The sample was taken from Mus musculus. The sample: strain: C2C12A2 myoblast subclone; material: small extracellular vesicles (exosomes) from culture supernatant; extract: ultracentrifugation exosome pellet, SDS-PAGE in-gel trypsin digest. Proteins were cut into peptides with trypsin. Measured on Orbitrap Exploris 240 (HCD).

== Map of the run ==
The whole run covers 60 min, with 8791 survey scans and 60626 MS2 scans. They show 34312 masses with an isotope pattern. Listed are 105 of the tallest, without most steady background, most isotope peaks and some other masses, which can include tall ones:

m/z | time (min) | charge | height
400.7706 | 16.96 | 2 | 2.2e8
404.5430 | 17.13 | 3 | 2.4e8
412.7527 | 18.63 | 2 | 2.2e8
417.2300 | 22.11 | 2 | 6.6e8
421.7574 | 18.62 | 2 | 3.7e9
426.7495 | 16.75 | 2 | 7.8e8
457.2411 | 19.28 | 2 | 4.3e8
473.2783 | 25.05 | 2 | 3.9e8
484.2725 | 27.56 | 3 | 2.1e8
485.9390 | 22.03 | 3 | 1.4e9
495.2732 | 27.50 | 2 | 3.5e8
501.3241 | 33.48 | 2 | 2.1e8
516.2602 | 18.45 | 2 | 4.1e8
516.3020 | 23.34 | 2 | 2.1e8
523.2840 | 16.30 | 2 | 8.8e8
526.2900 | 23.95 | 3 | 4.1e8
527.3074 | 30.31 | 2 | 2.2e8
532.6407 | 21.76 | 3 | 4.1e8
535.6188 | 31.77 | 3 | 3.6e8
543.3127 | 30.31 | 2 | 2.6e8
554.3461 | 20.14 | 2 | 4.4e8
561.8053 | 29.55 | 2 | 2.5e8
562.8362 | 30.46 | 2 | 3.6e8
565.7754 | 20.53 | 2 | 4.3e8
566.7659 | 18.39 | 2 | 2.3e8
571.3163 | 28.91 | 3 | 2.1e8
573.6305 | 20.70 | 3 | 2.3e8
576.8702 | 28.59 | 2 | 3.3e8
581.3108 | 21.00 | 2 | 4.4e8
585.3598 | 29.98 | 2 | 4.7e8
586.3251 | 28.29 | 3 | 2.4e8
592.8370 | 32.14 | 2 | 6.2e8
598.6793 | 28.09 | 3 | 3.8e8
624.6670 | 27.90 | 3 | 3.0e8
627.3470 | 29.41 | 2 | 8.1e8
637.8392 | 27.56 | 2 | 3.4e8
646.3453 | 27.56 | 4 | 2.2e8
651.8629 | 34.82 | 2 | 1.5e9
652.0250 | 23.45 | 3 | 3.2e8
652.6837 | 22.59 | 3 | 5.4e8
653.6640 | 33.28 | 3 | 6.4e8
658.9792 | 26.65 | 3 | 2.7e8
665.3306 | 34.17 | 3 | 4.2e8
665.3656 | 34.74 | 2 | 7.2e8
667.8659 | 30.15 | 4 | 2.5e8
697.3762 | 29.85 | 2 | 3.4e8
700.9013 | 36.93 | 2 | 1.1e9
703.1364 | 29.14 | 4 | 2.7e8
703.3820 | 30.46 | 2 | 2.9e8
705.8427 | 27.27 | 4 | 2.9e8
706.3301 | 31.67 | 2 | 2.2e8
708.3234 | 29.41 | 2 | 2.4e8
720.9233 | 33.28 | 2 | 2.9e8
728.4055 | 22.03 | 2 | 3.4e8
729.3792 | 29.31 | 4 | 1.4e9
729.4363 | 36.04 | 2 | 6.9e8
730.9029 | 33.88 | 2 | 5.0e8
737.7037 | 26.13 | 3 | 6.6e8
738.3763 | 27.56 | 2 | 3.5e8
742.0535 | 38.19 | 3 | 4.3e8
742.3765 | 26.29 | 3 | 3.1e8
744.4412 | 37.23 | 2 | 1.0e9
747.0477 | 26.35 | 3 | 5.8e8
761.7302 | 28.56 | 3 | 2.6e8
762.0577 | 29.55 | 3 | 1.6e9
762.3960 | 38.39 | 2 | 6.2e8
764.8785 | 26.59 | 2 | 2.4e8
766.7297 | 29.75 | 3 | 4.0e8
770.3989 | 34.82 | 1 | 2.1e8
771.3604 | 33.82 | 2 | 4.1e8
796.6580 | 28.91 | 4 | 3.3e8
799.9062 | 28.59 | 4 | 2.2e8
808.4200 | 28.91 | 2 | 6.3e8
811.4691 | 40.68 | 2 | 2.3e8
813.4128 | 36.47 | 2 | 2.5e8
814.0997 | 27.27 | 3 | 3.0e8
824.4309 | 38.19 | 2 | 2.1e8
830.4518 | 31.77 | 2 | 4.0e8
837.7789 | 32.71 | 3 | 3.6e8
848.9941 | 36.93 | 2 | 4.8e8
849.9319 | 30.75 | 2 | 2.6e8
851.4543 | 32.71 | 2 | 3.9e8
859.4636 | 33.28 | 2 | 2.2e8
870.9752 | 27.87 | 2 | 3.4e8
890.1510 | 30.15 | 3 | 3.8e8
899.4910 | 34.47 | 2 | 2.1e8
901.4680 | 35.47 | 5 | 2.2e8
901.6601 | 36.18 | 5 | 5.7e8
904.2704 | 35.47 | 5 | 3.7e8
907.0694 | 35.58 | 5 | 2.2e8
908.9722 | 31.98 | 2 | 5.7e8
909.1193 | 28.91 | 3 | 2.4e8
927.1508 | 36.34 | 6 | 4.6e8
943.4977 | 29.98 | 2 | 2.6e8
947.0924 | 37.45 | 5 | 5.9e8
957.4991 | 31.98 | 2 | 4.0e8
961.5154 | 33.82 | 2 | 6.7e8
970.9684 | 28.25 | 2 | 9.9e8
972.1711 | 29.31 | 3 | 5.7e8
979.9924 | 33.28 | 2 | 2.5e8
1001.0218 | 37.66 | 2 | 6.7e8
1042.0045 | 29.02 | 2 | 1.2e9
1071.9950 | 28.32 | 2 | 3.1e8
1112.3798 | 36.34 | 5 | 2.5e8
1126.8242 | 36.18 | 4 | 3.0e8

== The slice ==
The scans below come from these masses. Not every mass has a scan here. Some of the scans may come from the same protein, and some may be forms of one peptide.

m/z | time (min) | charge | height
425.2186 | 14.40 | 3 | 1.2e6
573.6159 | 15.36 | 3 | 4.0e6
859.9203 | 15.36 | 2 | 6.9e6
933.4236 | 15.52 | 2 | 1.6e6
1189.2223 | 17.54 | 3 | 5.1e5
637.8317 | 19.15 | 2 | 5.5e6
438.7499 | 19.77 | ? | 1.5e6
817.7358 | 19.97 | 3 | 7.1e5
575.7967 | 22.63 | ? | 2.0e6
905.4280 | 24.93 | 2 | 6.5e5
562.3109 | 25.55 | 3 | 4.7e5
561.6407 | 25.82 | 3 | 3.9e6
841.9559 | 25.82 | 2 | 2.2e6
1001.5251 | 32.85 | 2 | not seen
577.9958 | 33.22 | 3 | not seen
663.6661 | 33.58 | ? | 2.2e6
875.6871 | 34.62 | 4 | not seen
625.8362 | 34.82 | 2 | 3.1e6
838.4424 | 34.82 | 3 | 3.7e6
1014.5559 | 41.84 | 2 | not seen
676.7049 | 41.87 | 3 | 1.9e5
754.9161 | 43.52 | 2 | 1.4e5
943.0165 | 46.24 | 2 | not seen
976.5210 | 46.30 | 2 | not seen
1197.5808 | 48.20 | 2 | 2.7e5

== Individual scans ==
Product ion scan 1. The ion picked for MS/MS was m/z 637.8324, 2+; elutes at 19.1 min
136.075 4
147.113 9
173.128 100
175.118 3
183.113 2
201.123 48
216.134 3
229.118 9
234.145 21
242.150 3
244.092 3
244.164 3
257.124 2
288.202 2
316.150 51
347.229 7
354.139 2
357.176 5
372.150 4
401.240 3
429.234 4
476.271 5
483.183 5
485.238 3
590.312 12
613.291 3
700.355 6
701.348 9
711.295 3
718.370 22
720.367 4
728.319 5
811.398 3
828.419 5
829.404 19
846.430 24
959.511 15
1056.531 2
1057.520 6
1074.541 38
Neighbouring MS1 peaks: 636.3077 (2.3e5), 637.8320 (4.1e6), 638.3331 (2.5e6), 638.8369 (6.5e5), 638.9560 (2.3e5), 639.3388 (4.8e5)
Labelled peaks: 147.113 [y1] | 173.128 [a2] | 183.113 [b2-H2O] | 201.123 [b2] | 216.134 [y2-H2O] | 229.118 [internal LD] | 234.145 [y2] | 242.150 [internal LQ] | 244.092 [internal NE] | 257.124 [internal QQ] | 316.150 [b3] | 347.229 [y3] | 354.139 [internal QNE-H2O] | 357.176 [internal DLQ] | 372.150 [internal QNE] | 401.240 [a4] | 429.234 [b4] | 476.271 [y4] | 485.238 [internal DLQQ] | 590.312 [y5] | 700.355 [y6-H2O] | 701.348 [y6-NH3] | 718.370 [y6] | 828.419 [y7-H2O] | 829.404 [y7-NH3] | 846.430 [y7] | 959.511 [y8] | 1056.531 [y9-H2O] | 1057.520 [y9-NH3] | 1074.541 [y9]
Interpretation: SLDLQQNEISK
Estimated confidence: near certain, 99%
Alternatives: -
Protein: Leucine-rich repeat-containing protein 17 (Lrrc17, Q9CXD9)

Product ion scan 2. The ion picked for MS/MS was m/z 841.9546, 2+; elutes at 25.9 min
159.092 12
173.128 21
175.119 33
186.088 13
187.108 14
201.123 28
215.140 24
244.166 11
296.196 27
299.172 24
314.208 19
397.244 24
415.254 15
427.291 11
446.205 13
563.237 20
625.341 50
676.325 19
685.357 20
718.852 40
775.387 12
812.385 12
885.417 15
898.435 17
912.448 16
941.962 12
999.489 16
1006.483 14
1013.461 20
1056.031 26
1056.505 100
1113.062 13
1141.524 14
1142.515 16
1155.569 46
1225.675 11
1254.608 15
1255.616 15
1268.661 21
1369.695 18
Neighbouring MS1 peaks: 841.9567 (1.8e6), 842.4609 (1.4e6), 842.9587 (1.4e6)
Labelled peaks: 173.128 [a2] | 175.119 [y1] | 201.123 [b2] | 215.140 [internal IT] | 296.196 [b3-H2O] | 314.208 [b3] | 397.244 [b4-H2O] | 415.254 [b4] | 427.291 [internal ITLV] | 563.237 [y5] | 676.325 [y6] | 685.357 [y13++] | 775.387 [y7] | 912.448 [y8] | 999.489 [y9] | 1056.505 [y10] | 1155.569 [y11] | 1268.661 [y12] | 1369.695 [y13]
Interpretation: LSITLVGSHVLGSEDR
Estimated confidence: near certain, 99%
Alternatives: -
Protein: Protein prune homolog 2 (Prune2, Q52KR3)

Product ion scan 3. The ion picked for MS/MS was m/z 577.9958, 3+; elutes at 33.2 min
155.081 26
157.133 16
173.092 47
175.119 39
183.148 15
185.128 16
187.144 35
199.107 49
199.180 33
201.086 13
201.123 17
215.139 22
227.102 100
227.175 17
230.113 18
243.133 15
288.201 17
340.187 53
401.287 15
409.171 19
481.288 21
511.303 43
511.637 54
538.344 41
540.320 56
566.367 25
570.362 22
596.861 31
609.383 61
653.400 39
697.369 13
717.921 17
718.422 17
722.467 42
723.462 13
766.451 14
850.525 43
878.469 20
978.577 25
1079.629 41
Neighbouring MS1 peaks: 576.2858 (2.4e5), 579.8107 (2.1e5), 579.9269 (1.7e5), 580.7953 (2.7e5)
Labelled peaks: 157.133 [internal LA-CO] | 173.092 [a2] | 175.119 [y1] | 185.128 [internal LA] | 187.144 [internal IT-CO] | 199.107 [internal PE-CO] | 199.180 [internal LI-CO] | 201.086 [b2] | 215.139 [internal IT] | 227.102 [internal PE] | 227.175 [internal LI] | 230.113 [internal TQ] | 243.133 [internal EL] | 288.201 [y2] | 340.187 [internal PEL] | 401.287 [y3] | 409.171 [b4-H2O] | 511.303 [y13+++] | 511.637 [y13+++ 13C] | 538.344 [y4] | 540.320 [y9++] | 596.861 [y10++] | 609.383 [y5] | 653.400 [y11++] | 717.921 [y12++] | 718.422 [y12++ 13C] | 722.467 [y6] | 766.451 [y13++] | 850.525 [y7] | 978.577 [y8] | 1079.629 [y9]
Interpretation: EAPELITQQLAHLLR
Estimated confidence: near certain, 99%
Alternatives: -
Protein: Protein prune homolog 2 (Prune2, Q52KR3)

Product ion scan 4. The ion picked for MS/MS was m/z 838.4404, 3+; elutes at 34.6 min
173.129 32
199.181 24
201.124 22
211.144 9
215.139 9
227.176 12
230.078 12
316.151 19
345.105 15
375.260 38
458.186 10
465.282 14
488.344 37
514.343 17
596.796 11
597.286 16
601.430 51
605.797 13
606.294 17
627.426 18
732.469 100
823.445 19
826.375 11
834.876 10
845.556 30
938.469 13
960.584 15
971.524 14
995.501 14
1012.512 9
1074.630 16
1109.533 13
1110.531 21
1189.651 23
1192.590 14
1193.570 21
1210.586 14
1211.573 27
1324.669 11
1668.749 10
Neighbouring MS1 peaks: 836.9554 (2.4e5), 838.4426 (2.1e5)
Labelled peaks: 173.129 [a2] | 201.124 [b2] | 316.151 [b3] | 995.501 [y9-NH3] | 1012.512 [y9] | 1110.531 [b10-H2O]
Interpretation: SLDLQQNEISKIESEAFFGLNK at M+3
Estimated confidence: toss-up, 50%
Alternatives: -
Protein: Leucine-rich repeat-containing protein 17 (Lrrc17, Q9CXD9), if the peptide is right

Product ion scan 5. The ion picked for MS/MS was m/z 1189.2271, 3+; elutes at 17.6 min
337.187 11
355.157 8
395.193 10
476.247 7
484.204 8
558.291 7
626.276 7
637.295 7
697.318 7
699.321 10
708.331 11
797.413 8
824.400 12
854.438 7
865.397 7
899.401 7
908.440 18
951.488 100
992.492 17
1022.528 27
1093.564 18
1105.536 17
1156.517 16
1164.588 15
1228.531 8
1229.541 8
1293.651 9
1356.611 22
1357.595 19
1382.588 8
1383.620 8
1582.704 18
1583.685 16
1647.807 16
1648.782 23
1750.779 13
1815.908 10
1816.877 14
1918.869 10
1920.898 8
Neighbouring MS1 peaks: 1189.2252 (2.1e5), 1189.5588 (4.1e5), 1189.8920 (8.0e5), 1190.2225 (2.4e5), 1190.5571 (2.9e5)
Labelled peaks: 337.187 [internal PAPA] | 395.193 [internal PEPA] | 476.247 [y11++] | 484.204 [internal EEQP] | 558.291 [y6] | 626.276 [internal PEQEAA] | 797.413 [y9] | 824.400 [y18++] | 854.438 [y10] | 899.401 [b9] | 908.440 [y20++] | 951.488 [y11] | 992.492 [y22++] | 1022.528 [y12] | 1093.564 [y13] | 1105.536 [y24++] | 1164.588 [y14] | 1228.531 [b12] | 1229.541 [b12 13C] | 1293.651 [y15] | 1356.611 [b13] | 1582.704 [b15] | 1647.807 [y18] | 1750.779 [b17] | 1815.908 [y20] | 1918.869 [b19]
Interpretation: AEPEKSEGAAEEQPEPAPAPEQEAAAPGPAAGGEAPK
Estimated confidence: very likely, 90%
Alternatives: -
Protein: Brain acid soluble protein 1 (Basp1, Q91XV3)

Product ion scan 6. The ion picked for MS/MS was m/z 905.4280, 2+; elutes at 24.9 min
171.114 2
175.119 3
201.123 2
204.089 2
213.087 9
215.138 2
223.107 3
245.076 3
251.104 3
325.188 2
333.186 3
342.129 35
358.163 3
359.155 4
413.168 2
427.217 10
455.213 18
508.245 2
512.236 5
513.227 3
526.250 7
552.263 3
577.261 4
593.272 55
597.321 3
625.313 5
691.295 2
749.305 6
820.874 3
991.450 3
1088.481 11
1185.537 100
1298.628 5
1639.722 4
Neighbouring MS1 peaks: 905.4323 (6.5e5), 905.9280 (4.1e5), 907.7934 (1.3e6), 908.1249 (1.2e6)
Labelled peaks: 171.114 [b2] | 175.119 [y1] | 213.087 [internal PD] | 245.076 [internal DE] | 333.186 [y3] | 342.129 [internal PDE] | 358.163 [internal DEI] | 455.213 [internal PDEI] | 512.236 [b5] | 552.263 [internal PDEIP] | 577.261 [y5] | 593.272 [y11++] | 597.321 [a6] | 625.313 [b6] | 749.305 [y7] | 991.450 [y9] | 1088.481 [y10] | 1185.537 [y11] | 1298.628 [y12] | 1639.722 [y15]
Interpretation: AVPDEIPPLEGDEDASR
Estimated confidence: near certain, 99%
Alternatives: -
Protein: Heat shock protein HSP 90-beta (Hsp90ab1, P11499)

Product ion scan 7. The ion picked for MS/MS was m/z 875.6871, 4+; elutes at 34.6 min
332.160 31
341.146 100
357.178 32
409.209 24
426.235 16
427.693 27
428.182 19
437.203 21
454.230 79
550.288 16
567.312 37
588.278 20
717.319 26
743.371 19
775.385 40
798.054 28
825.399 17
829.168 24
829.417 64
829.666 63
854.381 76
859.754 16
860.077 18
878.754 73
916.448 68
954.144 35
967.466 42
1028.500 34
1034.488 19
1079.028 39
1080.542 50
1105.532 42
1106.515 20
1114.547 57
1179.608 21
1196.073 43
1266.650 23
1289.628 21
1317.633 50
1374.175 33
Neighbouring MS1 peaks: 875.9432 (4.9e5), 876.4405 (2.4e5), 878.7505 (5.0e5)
Labelled peaks: 341.146 [internal PNE] | 357.178 [internal NEL] | 427.693 [y6++] | 428.182 [internal SPNE] | 454.230 [internal PNEL] | 567.312 [internal PNELI] | 588.278 [y4] | 717.319 [y5] | 743.371 [y19+++] | 829.168 [y28++++] | 829.417 [y28++++ 13C] | 829.666 [y28++++ 13C2] | 854.381 [y6] | 859.754 [y21+++] | 878.754 [y22+++] | 916.448 [y23+++] | 954.144 [y24+++] | 967.466 [y7] | 1028.500 [y17++] | 1079.028 [y18++] | 1080.542 [y8] | 1105.532 [y19-H2O++] | 1114.547 [y19++] | 1179.608 [y9] | 1196.073 [y20++] | 1266.650 [y10] | 1317.633 [y22++] | 1374.175 [y23++]
Interpretation: VSPNELILGWYATGHDITEHSVLIHEYYSR
Estimated confidence: near certain, 99%
Alternatives: -
Protein: Eukaryotic translation initiation factor 3 subunit F (Eif3f, Q9DCH4)

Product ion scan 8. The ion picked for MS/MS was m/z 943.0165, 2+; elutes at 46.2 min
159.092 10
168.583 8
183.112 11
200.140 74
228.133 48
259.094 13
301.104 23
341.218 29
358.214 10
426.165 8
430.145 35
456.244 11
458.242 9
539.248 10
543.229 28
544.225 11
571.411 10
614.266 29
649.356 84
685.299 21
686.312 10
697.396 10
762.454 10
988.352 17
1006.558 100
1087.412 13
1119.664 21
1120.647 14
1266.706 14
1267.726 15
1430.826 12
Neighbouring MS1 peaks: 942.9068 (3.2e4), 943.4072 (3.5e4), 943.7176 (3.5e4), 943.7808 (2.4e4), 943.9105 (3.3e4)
Labelled peaks: 200.140 [a2] | 228.133 [b2] | 341.218 [b3] | 358.214 [internal FIP] | 426.165 [internal DYF] | 456.244 [b4] | 539.248 [internal IDYF] | 649.356 [y5] | 1006.558 [y8] | 1266.706 [y10]
Interpretation: NLIDYFIPFLPLEYK
Estimated confidence: very likely, 90%
Alternatives: -
Protein: Torsin-1B (Tor1b, Q9ER41)

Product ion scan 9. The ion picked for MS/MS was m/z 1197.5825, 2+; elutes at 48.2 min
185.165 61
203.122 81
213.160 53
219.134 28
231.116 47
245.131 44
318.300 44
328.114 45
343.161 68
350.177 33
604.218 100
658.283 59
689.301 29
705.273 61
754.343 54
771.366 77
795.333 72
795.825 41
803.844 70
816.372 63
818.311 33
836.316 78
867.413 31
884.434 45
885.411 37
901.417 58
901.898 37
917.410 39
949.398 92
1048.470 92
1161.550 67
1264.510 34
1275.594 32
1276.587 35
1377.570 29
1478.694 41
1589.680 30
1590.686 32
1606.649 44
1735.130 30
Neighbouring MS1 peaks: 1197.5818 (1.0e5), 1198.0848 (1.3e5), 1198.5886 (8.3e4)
Labelled peaks: 185.165 [a2] | 213.160 [b2] | 219.134 [y2] | 328.114 [internal PDD] | 343.161 [internal IND] | 350.177 [y3] | 705.273 [internal PDDFET] | 816.372 [b7] | 917.410 [b8] | 1048.470 [b9] | 1161.550 [b10] | 1275.594 [b11] | 1276.587 [b11 13C]
Interpretation: IVPDDFETMLNSNINDLLMVT
Estimated confidence: very likely, 90%
Alternatives: -
Protein: Eukaryotic translation initiation factor 3 subunit F (Eif3f, Q9DCH4)

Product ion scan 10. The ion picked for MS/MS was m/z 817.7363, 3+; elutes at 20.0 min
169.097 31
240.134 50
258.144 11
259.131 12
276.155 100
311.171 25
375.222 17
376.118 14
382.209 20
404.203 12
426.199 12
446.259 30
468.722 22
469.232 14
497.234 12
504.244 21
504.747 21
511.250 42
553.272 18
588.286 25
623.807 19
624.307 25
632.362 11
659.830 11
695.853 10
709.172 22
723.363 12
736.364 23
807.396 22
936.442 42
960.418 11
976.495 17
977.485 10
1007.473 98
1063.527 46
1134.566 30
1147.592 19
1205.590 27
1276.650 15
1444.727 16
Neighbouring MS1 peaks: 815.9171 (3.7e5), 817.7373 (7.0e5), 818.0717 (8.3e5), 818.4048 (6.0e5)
Labelled peaks: 169.097 [b2] | 240.134 [b3] | 258.144 [y2-H2O] | 259.131 [y2-NH3] | 276.155 [y2] | 311.171 [b4] | 375.222 [y3] | 382.209 [b5] | 426.199 [internal AEPQ] | 446.259 [y4] | 497.234 [internal PQAEA] | 511.250 [b6] | 632.362 [y6] | 736.364 [b8] | 807.396 [b9] | 936.442 [b10] | 976.495 [y9] | 1007.473 [b11] | 1063.527 [y10] | 1134.566 [y11] | 1205.590 [y12] | 1276.650 [y13] | 1444.727 [y15]
Interpretation: APAAAEPQAEAPAAAASSEQSVAVKE
Estimated confidence: very likely, 85%
Alternatives: PAAAAEPQAEAPAAAASSEQSVAVKE (long shot, 10%)
Two adjacent residues could be the other way round.
Protein: Brain acid soluble protein 1 (Basp1, Q91XV3)

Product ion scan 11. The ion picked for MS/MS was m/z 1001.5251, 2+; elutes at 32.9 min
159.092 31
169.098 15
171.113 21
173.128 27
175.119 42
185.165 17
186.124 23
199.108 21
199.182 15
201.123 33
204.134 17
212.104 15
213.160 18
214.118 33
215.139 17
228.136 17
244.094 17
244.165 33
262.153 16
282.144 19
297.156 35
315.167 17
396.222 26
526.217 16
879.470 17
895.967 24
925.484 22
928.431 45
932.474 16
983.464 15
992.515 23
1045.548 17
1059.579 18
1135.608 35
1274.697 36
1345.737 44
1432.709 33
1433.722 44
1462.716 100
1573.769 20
Labelled peaks: 186.124 [y2-H2O] | 204.134 [y2] | 526.217 [b5-H2O] | 879.470 [y17++] | 992.515 [precursor-H2O++] | 1274.697 [y12] | 1345.737 [y13]
Interpretation: DEPTTLATNTLDLNSVLGK
Estimated confidence: toss-up, 60%
Alternatives: -
Protein: Aminoacyl tRNA synthase complex-interacting multifunctional protein 2 (Aimp2, Q8R010), if the peptide is right

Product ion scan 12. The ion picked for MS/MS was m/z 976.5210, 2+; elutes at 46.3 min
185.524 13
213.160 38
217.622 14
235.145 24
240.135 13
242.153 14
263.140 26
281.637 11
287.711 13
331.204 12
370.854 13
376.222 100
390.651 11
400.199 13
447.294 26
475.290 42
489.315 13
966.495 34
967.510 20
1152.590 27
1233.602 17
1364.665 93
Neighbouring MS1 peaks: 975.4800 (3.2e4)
Labelled peaks: 213.160 [b2] | 263.140 [y2] | 376.222 [b3] | 400.199 [y3] | 447.294 [a4] | 475.290 [b4] | 966.495 [y8] | 967.510 [precursor-H2O++] | 1152.590 [y9] | 1364.665 [y11]
Interpretation: LVYVLPDWPQDLLHML
Estimated confidence: near certain, 99%
Alternatives: -
Protein: Leucine-rich repeat-containing protein 17 (Lrrc17, Q9CXD9)

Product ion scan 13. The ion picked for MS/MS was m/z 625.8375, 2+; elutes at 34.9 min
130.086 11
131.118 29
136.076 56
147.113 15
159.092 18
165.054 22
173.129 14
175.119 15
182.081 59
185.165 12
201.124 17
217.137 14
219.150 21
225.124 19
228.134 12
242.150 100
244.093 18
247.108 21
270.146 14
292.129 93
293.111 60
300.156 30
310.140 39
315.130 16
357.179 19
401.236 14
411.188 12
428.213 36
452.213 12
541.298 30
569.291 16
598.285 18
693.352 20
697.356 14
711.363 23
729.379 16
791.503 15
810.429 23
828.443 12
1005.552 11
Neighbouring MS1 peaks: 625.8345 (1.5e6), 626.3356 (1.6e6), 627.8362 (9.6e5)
Labelled peaks: 136.076 [immonium Y] | 173.129 [internal LS-CO] | 182.081 [y1] | 201.124 [internal LS] | 225.124 [b2-NH3] | 242.150 [b2] | 244.093 [internal QD] | 292.129 [y2-H2O] | 293.111 [y2-NH3] | 300.156 [internal DAL] | 310.140 [y2] | 315.130 [internal QDA] | 357.179 [b3] | 401.236 [internal LSTV] | 411.188 [b4-NH3] | 428.213 [b4] | 541.298 [b5] | 693.352 [y6-NH3] | 711.363 [b7-H2O] | 729.379 [b7] | 810.429 [b8-H2O] | 828.443 [b8]
Interpretation: IQDALSTVLQY
Estimated confidence: near certain, 99%
Alternatives: -
Protein: Eukaryotic translation initiation factor 3 subunit F (Eif3f, Q9DCH4)

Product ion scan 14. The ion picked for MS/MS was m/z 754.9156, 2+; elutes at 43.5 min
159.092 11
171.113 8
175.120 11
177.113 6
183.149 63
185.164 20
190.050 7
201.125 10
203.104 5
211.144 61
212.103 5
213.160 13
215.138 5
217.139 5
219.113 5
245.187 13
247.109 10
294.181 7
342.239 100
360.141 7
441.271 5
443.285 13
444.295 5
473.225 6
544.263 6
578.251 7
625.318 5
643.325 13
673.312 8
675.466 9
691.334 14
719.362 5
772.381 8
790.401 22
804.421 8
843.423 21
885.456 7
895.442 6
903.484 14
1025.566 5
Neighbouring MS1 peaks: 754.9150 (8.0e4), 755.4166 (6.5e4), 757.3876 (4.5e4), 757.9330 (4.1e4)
Labelled peaks: 183.149 [internal PL-CO] | 185.164 [a2] | 211.144 [internal PL] | 213.160 [b2] | 215.138 [internal LT] | 219.113 [internal AF] | 245.187 [y2] | 342.239 [y3] | 360.141 [internal TEE] | 443.285 [y4] | 473.225 [internal LTEE] | 625.318 [b6-H2O] | 643.325 [b6] | 790.401 [b7] | 903.484 [b8]
Interpretation: VLTEEAFIYTPLL
Estimated confidence: near certain, 99%
Alternatives: -
Protein: Leucine-rich repeat-containing protein 17 (Lrrc17, Q9CXD9)

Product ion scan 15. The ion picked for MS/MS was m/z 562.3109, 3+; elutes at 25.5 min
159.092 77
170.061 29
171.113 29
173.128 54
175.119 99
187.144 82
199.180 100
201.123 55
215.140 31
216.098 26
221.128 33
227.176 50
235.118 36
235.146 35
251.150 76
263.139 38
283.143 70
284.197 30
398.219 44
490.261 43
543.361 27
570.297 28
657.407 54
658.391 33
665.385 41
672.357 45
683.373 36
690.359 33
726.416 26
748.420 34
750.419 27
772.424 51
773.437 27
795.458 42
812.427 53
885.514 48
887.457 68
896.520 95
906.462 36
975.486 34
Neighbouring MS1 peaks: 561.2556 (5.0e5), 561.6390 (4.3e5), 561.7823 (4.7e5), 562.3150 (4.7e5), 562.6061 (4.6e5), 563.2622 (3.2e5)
Labelled peaks: 175.119 [y1] | 543.361 [y5] | 658.391 [y6] | 690.359 [b13-NH3++] | 772.424 [y7] | 885.514 [y8]
Interpretation: YKDAAHLLNDALAIR at M+1
Estimated confidence: very likely, 90%
Alternatives: -

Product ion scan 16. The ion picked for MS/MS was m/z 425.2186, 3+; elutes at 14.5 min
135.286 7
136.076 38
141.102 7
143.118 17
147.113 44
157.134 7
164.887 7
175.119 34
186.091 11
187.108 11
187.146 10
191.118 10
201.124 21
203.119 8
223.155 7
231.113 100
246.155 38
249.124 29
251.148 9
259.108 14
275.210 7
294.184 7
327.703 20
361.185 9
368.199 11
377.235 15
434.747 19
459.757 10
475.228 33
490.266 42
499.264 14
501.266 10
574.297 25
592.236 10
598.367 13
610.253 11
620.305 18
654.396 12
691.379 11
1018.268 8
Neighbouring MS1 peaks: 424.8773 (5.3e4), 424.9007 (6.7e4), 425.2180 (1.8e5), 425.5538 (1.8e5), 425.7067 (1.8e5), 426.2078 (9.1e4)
Labelled peaks: 147.113 [y1] | 249.124 [a2] | 259.108 [b2-H2O] | 275.210 [y2] | 327.703 [y5++] | 377.235 [y6++] | 434.747 [y7++] | 490.266 [y8-H2O++] | 499.264 [y8++] | 654.396 [y5]
Interpretation: EFEDVHELKK
Estimated confidence: near certain, 99%
Alternatives: -
Protein: Leucine-rich repeat-containing protein 17 (Lrrc17, Q9CXD9)

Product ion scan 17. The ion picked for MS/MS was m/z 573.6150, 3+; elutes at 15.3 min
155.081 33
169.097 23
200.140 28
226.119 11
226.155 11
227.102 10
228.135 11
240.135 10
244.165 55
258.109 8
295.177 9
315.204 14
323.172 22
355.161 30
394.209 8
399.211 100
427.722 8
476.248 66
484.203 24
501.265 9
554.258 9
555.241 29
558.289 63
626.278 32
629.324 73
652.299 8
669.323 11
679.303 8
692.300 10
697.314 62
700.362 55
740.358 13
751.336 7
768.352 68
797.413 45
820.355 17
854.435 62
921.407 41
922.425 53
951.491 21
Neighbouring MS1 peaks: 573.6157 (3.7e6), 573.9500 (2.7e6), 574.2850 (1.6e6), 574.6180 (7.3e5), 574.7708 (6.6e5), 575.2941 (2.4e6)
Compared with scan 5, the neutral mass is about 1846.84 Da lighter. Recurring here: scan 5's y6, y9, y10, y11 and y11++.
Labelled peaks: 155.081 [internal PG] | 169.097 [b2] | 226.119 [internal APG] | 226.155 [y2-H2O] | 227.102 [internal PE] | 240.135 [internal AAP] | 244.165 [y2] | 258.109 [internal EQ] | 315.204 [y3] | 323.172 [internal APGP] | 355.161 [internal PEQ] | 394.209 [internal PGPAA] | 399.211 [y9++] | 427.722 [y10++] | 476.248 [y11++] | 484.203 [internal PEQE] | 501.265 [y5] | 555.241 [b5] | 558.289 [y6] | 626.278 [b6] | 629.324 [y7] | 669.323 [a7] | 679.303 [b7-H2O] | 697.314 [b7] | 700.362 [y8] | 740.358 [a8] | 768.352 [b8] | 797.413 [y9] | 854.435 [y10] | 922.425 [b10] | 951.491 [y11]
Interpretation: APEQEAAAPGPAAGGEAPK
Estimated confidence: near certain, 99%
Alternatives: -
Protein: Brain acid soluble protein 1 (Basp1, Q91XV3)

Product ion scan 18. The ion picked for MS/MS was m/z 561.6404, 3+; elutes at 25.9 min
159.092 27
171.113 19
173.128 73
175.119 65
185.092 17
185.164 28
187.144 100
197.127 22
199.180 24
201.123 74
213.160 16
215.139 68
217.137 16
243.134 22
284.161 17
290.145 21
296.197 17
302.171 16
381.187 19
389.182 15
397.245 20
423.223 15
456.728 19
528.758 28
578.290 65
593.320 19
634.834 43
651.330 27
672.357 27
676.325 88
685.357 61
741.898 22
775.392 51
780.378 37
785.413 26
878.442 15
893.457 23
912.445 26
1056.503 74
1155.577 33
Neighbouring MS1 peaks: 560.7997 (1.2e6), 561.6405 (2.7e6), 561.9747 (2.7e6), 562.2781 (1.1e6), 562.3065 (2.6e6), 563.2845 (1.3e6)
The same neutral mass as scan 2, at another charge and at about the same time. Recurring here: that scan's b2, y1, y6, y7, y8, y10, y11 and y13++.
Labelled peaks: 171.113 [internal LG] | 173.128 [a2] | 175.119 [y1] | 185.164 [internal LV-CO] | 187.144 [internal IT-CO] | 197.127 [internal IT-H2O] | 201.123 [b2] | 213.160 [internal LV] | 215.139 [internal IT] | 284.161 [internal SIT-H2O] | 290.145 [y2] | 296.197 [b3-H2O] | 302.171 [internal SIT] | 381.187 [internal VGSH] | 397.245 [b4-H2O] | 456.728 [y8++] | 528.758 [y10++] | 578.290 [y11++] | 634.834 [y12++] | 676.325 [y6] | 685.357 [y13++] | 741.898 [y14++] | 775.392 [y7] | 785.413 [y15++] | 912.445 [y8] | 1056.503 [y10] | 1155.577 [y11]
Interpretation: LSITLVGSHVLGSEDR
Estimated confidence: near certain, 99%
Alternatives: -
Protein: Protein prune homolog 2 (Prune2, Q52KR3)

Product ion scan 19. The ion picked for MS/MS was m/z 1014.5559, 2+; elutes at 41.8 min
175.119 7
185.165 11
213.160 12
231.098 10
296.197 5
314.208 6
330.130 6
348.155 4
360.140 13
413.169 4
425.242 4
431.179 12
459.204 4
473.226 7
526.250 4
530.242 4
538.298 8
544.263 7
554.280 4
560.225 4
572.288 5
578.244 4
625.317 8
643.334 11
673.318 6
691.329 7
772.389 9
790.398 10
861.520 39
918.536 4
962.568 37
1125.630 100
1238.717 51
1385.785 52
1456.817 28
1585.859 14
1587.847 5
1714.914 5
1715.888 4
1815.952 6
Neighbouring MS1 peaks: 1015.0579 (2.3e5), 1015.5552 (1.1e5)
Against scan 14, the neutral mass is about 519.28 Da heavier. The peaks in common include scan 14's b2, b6 and b7. Shifted by that mass: scan 14's y3 to 861.520 (y7 here), y4 to 962.568 (y8 here).
Labelled peaks: 175.119 [y1] | 185.165 [a2] | 213.160 [b2] | 231.098 [internal TE] | 296.197 [b3-H2O] | 314.208 [b3] | 330.130 [internal EEA] | 348.155 [internal EAF] | 360.140 [internal TEE] | 425.242 [b4-H2O] | 431.179 [internal TEEA] | 473.226 [internal LTEE] | 538.298 [y4] | 554.280 [b5-H2O] | 572.288 [b5] | 625.317 [b6-H2O] | 643.334 [b6] | 772.389 [b7-H2O] | 790.398 [b7] | 861.520 [y7] | 962.568 [y8] | 1125.630 [y9] | 1238.717 [y10] | 1385.785 [y11] | 1456.817 [y12] | 1585.859 [y13] | 1714.914 [y14] | 1815.952 [y15]
Interpretation: VLTEEAFIYTPLLSYLR
Estimated confidence: near certain, 99%
Alternatives: -
Protein: Leucine-rich repeat-containing protein 17 (Lrrc17, Q9CXD9)

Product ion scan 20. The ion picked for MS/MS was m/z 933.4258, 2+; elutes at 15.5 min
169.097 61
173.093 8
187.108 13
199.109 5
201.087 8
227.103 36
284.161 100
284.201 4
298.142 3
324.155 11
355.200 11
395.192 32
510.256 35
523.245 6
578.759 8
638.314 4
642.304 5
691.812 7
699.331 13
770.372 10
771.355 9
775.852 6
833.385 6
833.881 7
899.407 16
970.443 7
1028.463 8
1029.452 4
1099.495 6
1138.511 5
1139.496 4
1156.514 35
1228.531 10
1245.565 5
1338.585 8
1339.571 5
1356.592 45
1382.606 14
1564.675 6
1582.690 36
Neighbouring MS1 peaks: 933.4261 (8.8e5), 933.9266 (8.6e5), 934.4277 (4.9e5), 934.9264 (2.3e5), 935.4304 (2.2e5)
Relative to scan 5, this peptide measures about 1699.82 Da lighter. Recurring here: that scan's b9, b12, b13 and b15.
Labelled peaks: 169.097 [y2-H2O] | 173.093 [a2] | 187.108 [y2] | 199.109 [internal EP-CO] | 201.087 [b2] | 227.103 [internal EP] | 284.161 [y3] | 298.142 [b3] | 324.155 [internal PEP] | 355.200 [internal PEK] | 395.192 [y4-H2O] | 510.256 [y5] | 638.314 [y6] | 642.304 [b6] | 771.355 [b7] | 775.852 [y15-H2O++] | 833.385 [y16++] | 833.881 [y16++ 13C] | 899.407 [b9] | 970.443 [b10] | 1099.495 [b11] | 1228.531 [b12] | 1338.585 [b13-H2O] | 1339.571 [b13-NH3] | 1356.592 [b13] | 1564.675 [b15-H2O] | 1582.690 [b15]
Interpretation: AEPEKSEGAAEEQPEPAP
Estimated confidence: near certain, 99%
Alternatives: -
Protein: Brain acid soluble protein 1 (Basp1, Q91XV3)

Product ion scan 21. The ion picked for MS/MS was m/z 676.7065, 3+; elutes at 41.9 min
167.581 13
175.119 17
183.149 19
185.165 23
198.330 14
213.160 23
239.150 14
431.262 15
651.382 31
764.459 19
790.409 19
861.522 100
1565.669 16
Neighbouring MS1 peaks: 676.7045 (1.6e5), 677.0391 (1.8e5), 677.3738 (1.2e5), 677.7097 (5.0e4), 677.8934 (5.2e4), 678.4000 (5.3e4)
Same neutral mass as scan 19, in a different charge state and at about the same time. The peaks in common include that scan's b2, b7, y1 and y7.
Labelled peaks: 175.119 [y1] | 185.165 [a2] | 213.160 [b2] | 431.262 [y7++] | 651.382 [y5] | 764.459 [y6] | 790.409 [b7] | 861.522 [y7]
Interpretation: VLTEEAFIYTPLLSYLR
Estimated confidence: very likely, 90%
Alternatives: -
Protein: Leucine-rich repeat-containing protein 17 (Lrrc17, Q9CXD9)

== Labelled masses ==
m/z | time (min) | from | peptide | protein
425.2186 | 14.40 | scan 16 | EFEDVHELKK | Lrrc17
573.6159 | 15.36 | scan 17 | APEQEAAAPGPAAGGEAPK | Basp1
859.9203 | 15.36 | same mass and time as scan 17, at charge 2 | APEQEAAAPGPAAGGEAPK | Basp1
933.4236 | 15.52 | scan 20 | AEPEKSEGAAEEQPEPAP | Basp1
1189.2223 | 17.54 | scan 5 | AEPEKSEGAAEEQPEPAPAPEQEAAAPGPAAGGEAPK | Basp1
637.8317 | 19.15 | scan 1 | SLDLQQNEISK | Lrrc17
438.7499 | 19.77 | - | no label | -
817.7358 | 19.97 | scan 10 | APAAAEPQAEAPAAAASSEQSVAVKE | Basp1
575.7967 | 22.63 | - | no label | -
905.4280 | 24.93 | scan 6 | AVPDEIPPLEGDEDASR | Hsp90ab1
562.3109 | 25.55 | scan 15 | YKDAAHLLNDALAIR at M+1 | -
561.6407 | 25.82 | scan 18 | LSITLVGSHVLGSEDR | Prune2
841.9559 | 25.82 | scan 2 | LSITLVGSHVLGSEDR | Prune2
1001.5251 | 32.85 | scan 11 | DEPTTLATNTLDLNSVLGK (uncertain) | Aimp2, if the peptide is right
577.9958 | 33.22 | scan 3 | EAPELITQQLAHLLR | Prune2
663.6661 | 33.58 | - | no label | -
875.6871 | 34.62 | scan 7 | VSPNELILGWYATGHDITEHSVLIHEYYSR | Eif3f
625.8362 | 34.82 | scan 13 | IQDALSTVLQY | Eif3f
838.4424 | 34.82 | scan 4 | SLDLQQNEISKIESEAFFGLNK at M+3 (only a guess) | Lrrc17, if the peptide is right
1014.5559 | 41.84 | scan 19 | VLTEEAFIYTPLLSYLR | Lrrc17
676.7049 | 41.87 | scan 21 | VLTEEAFIYTPLLSYLR | Lrrc17
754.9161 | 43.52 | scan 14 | VLTEEAFIYTPLL | Lrrc17
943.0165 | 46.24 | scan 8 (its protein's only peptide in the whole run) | NLIDYFIPFLPLEYK | Tor1b (rests on one peptide)
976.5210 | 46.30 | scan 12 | LVYVLPDWPQDLLHML | Lrrc17
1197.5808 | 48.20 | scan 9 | IVPDDFETMLNSNINDLLMVT | Eif3f

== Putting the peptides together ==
- Scans 1, 12, 14, 16, 19 and 21: 5 peptides of Leucine-rich repeat-containing protein 17 (Lrrc17, Q9CXD9). These scans cover residues 74-89, 111-121, 145-161 and 289-298 of its 443 residues. Scan 4 may belong here too.
- Scans 2, 3 and 18: 2 peptides of Protein prune homolog 2 (Prune2, Q52KR3). These scans cover residues 103-118 and 155-169 of its 3084 residues.
- Scans 5, 10, 17 and 20: 4 peptides of Brain acid soluble protein 1 (Basp1, Q91XV3). These scans cover residues 87-123 and 201-226 of its 226 residues.
- Scans 7, 9 and 13: 3 peptides of Eukaryotic translation initiation factor 3 subunit F (Eif3f, Q9DCH4). These scans cover residues 167-196, 283-293 and 322-342 of its 361 residues.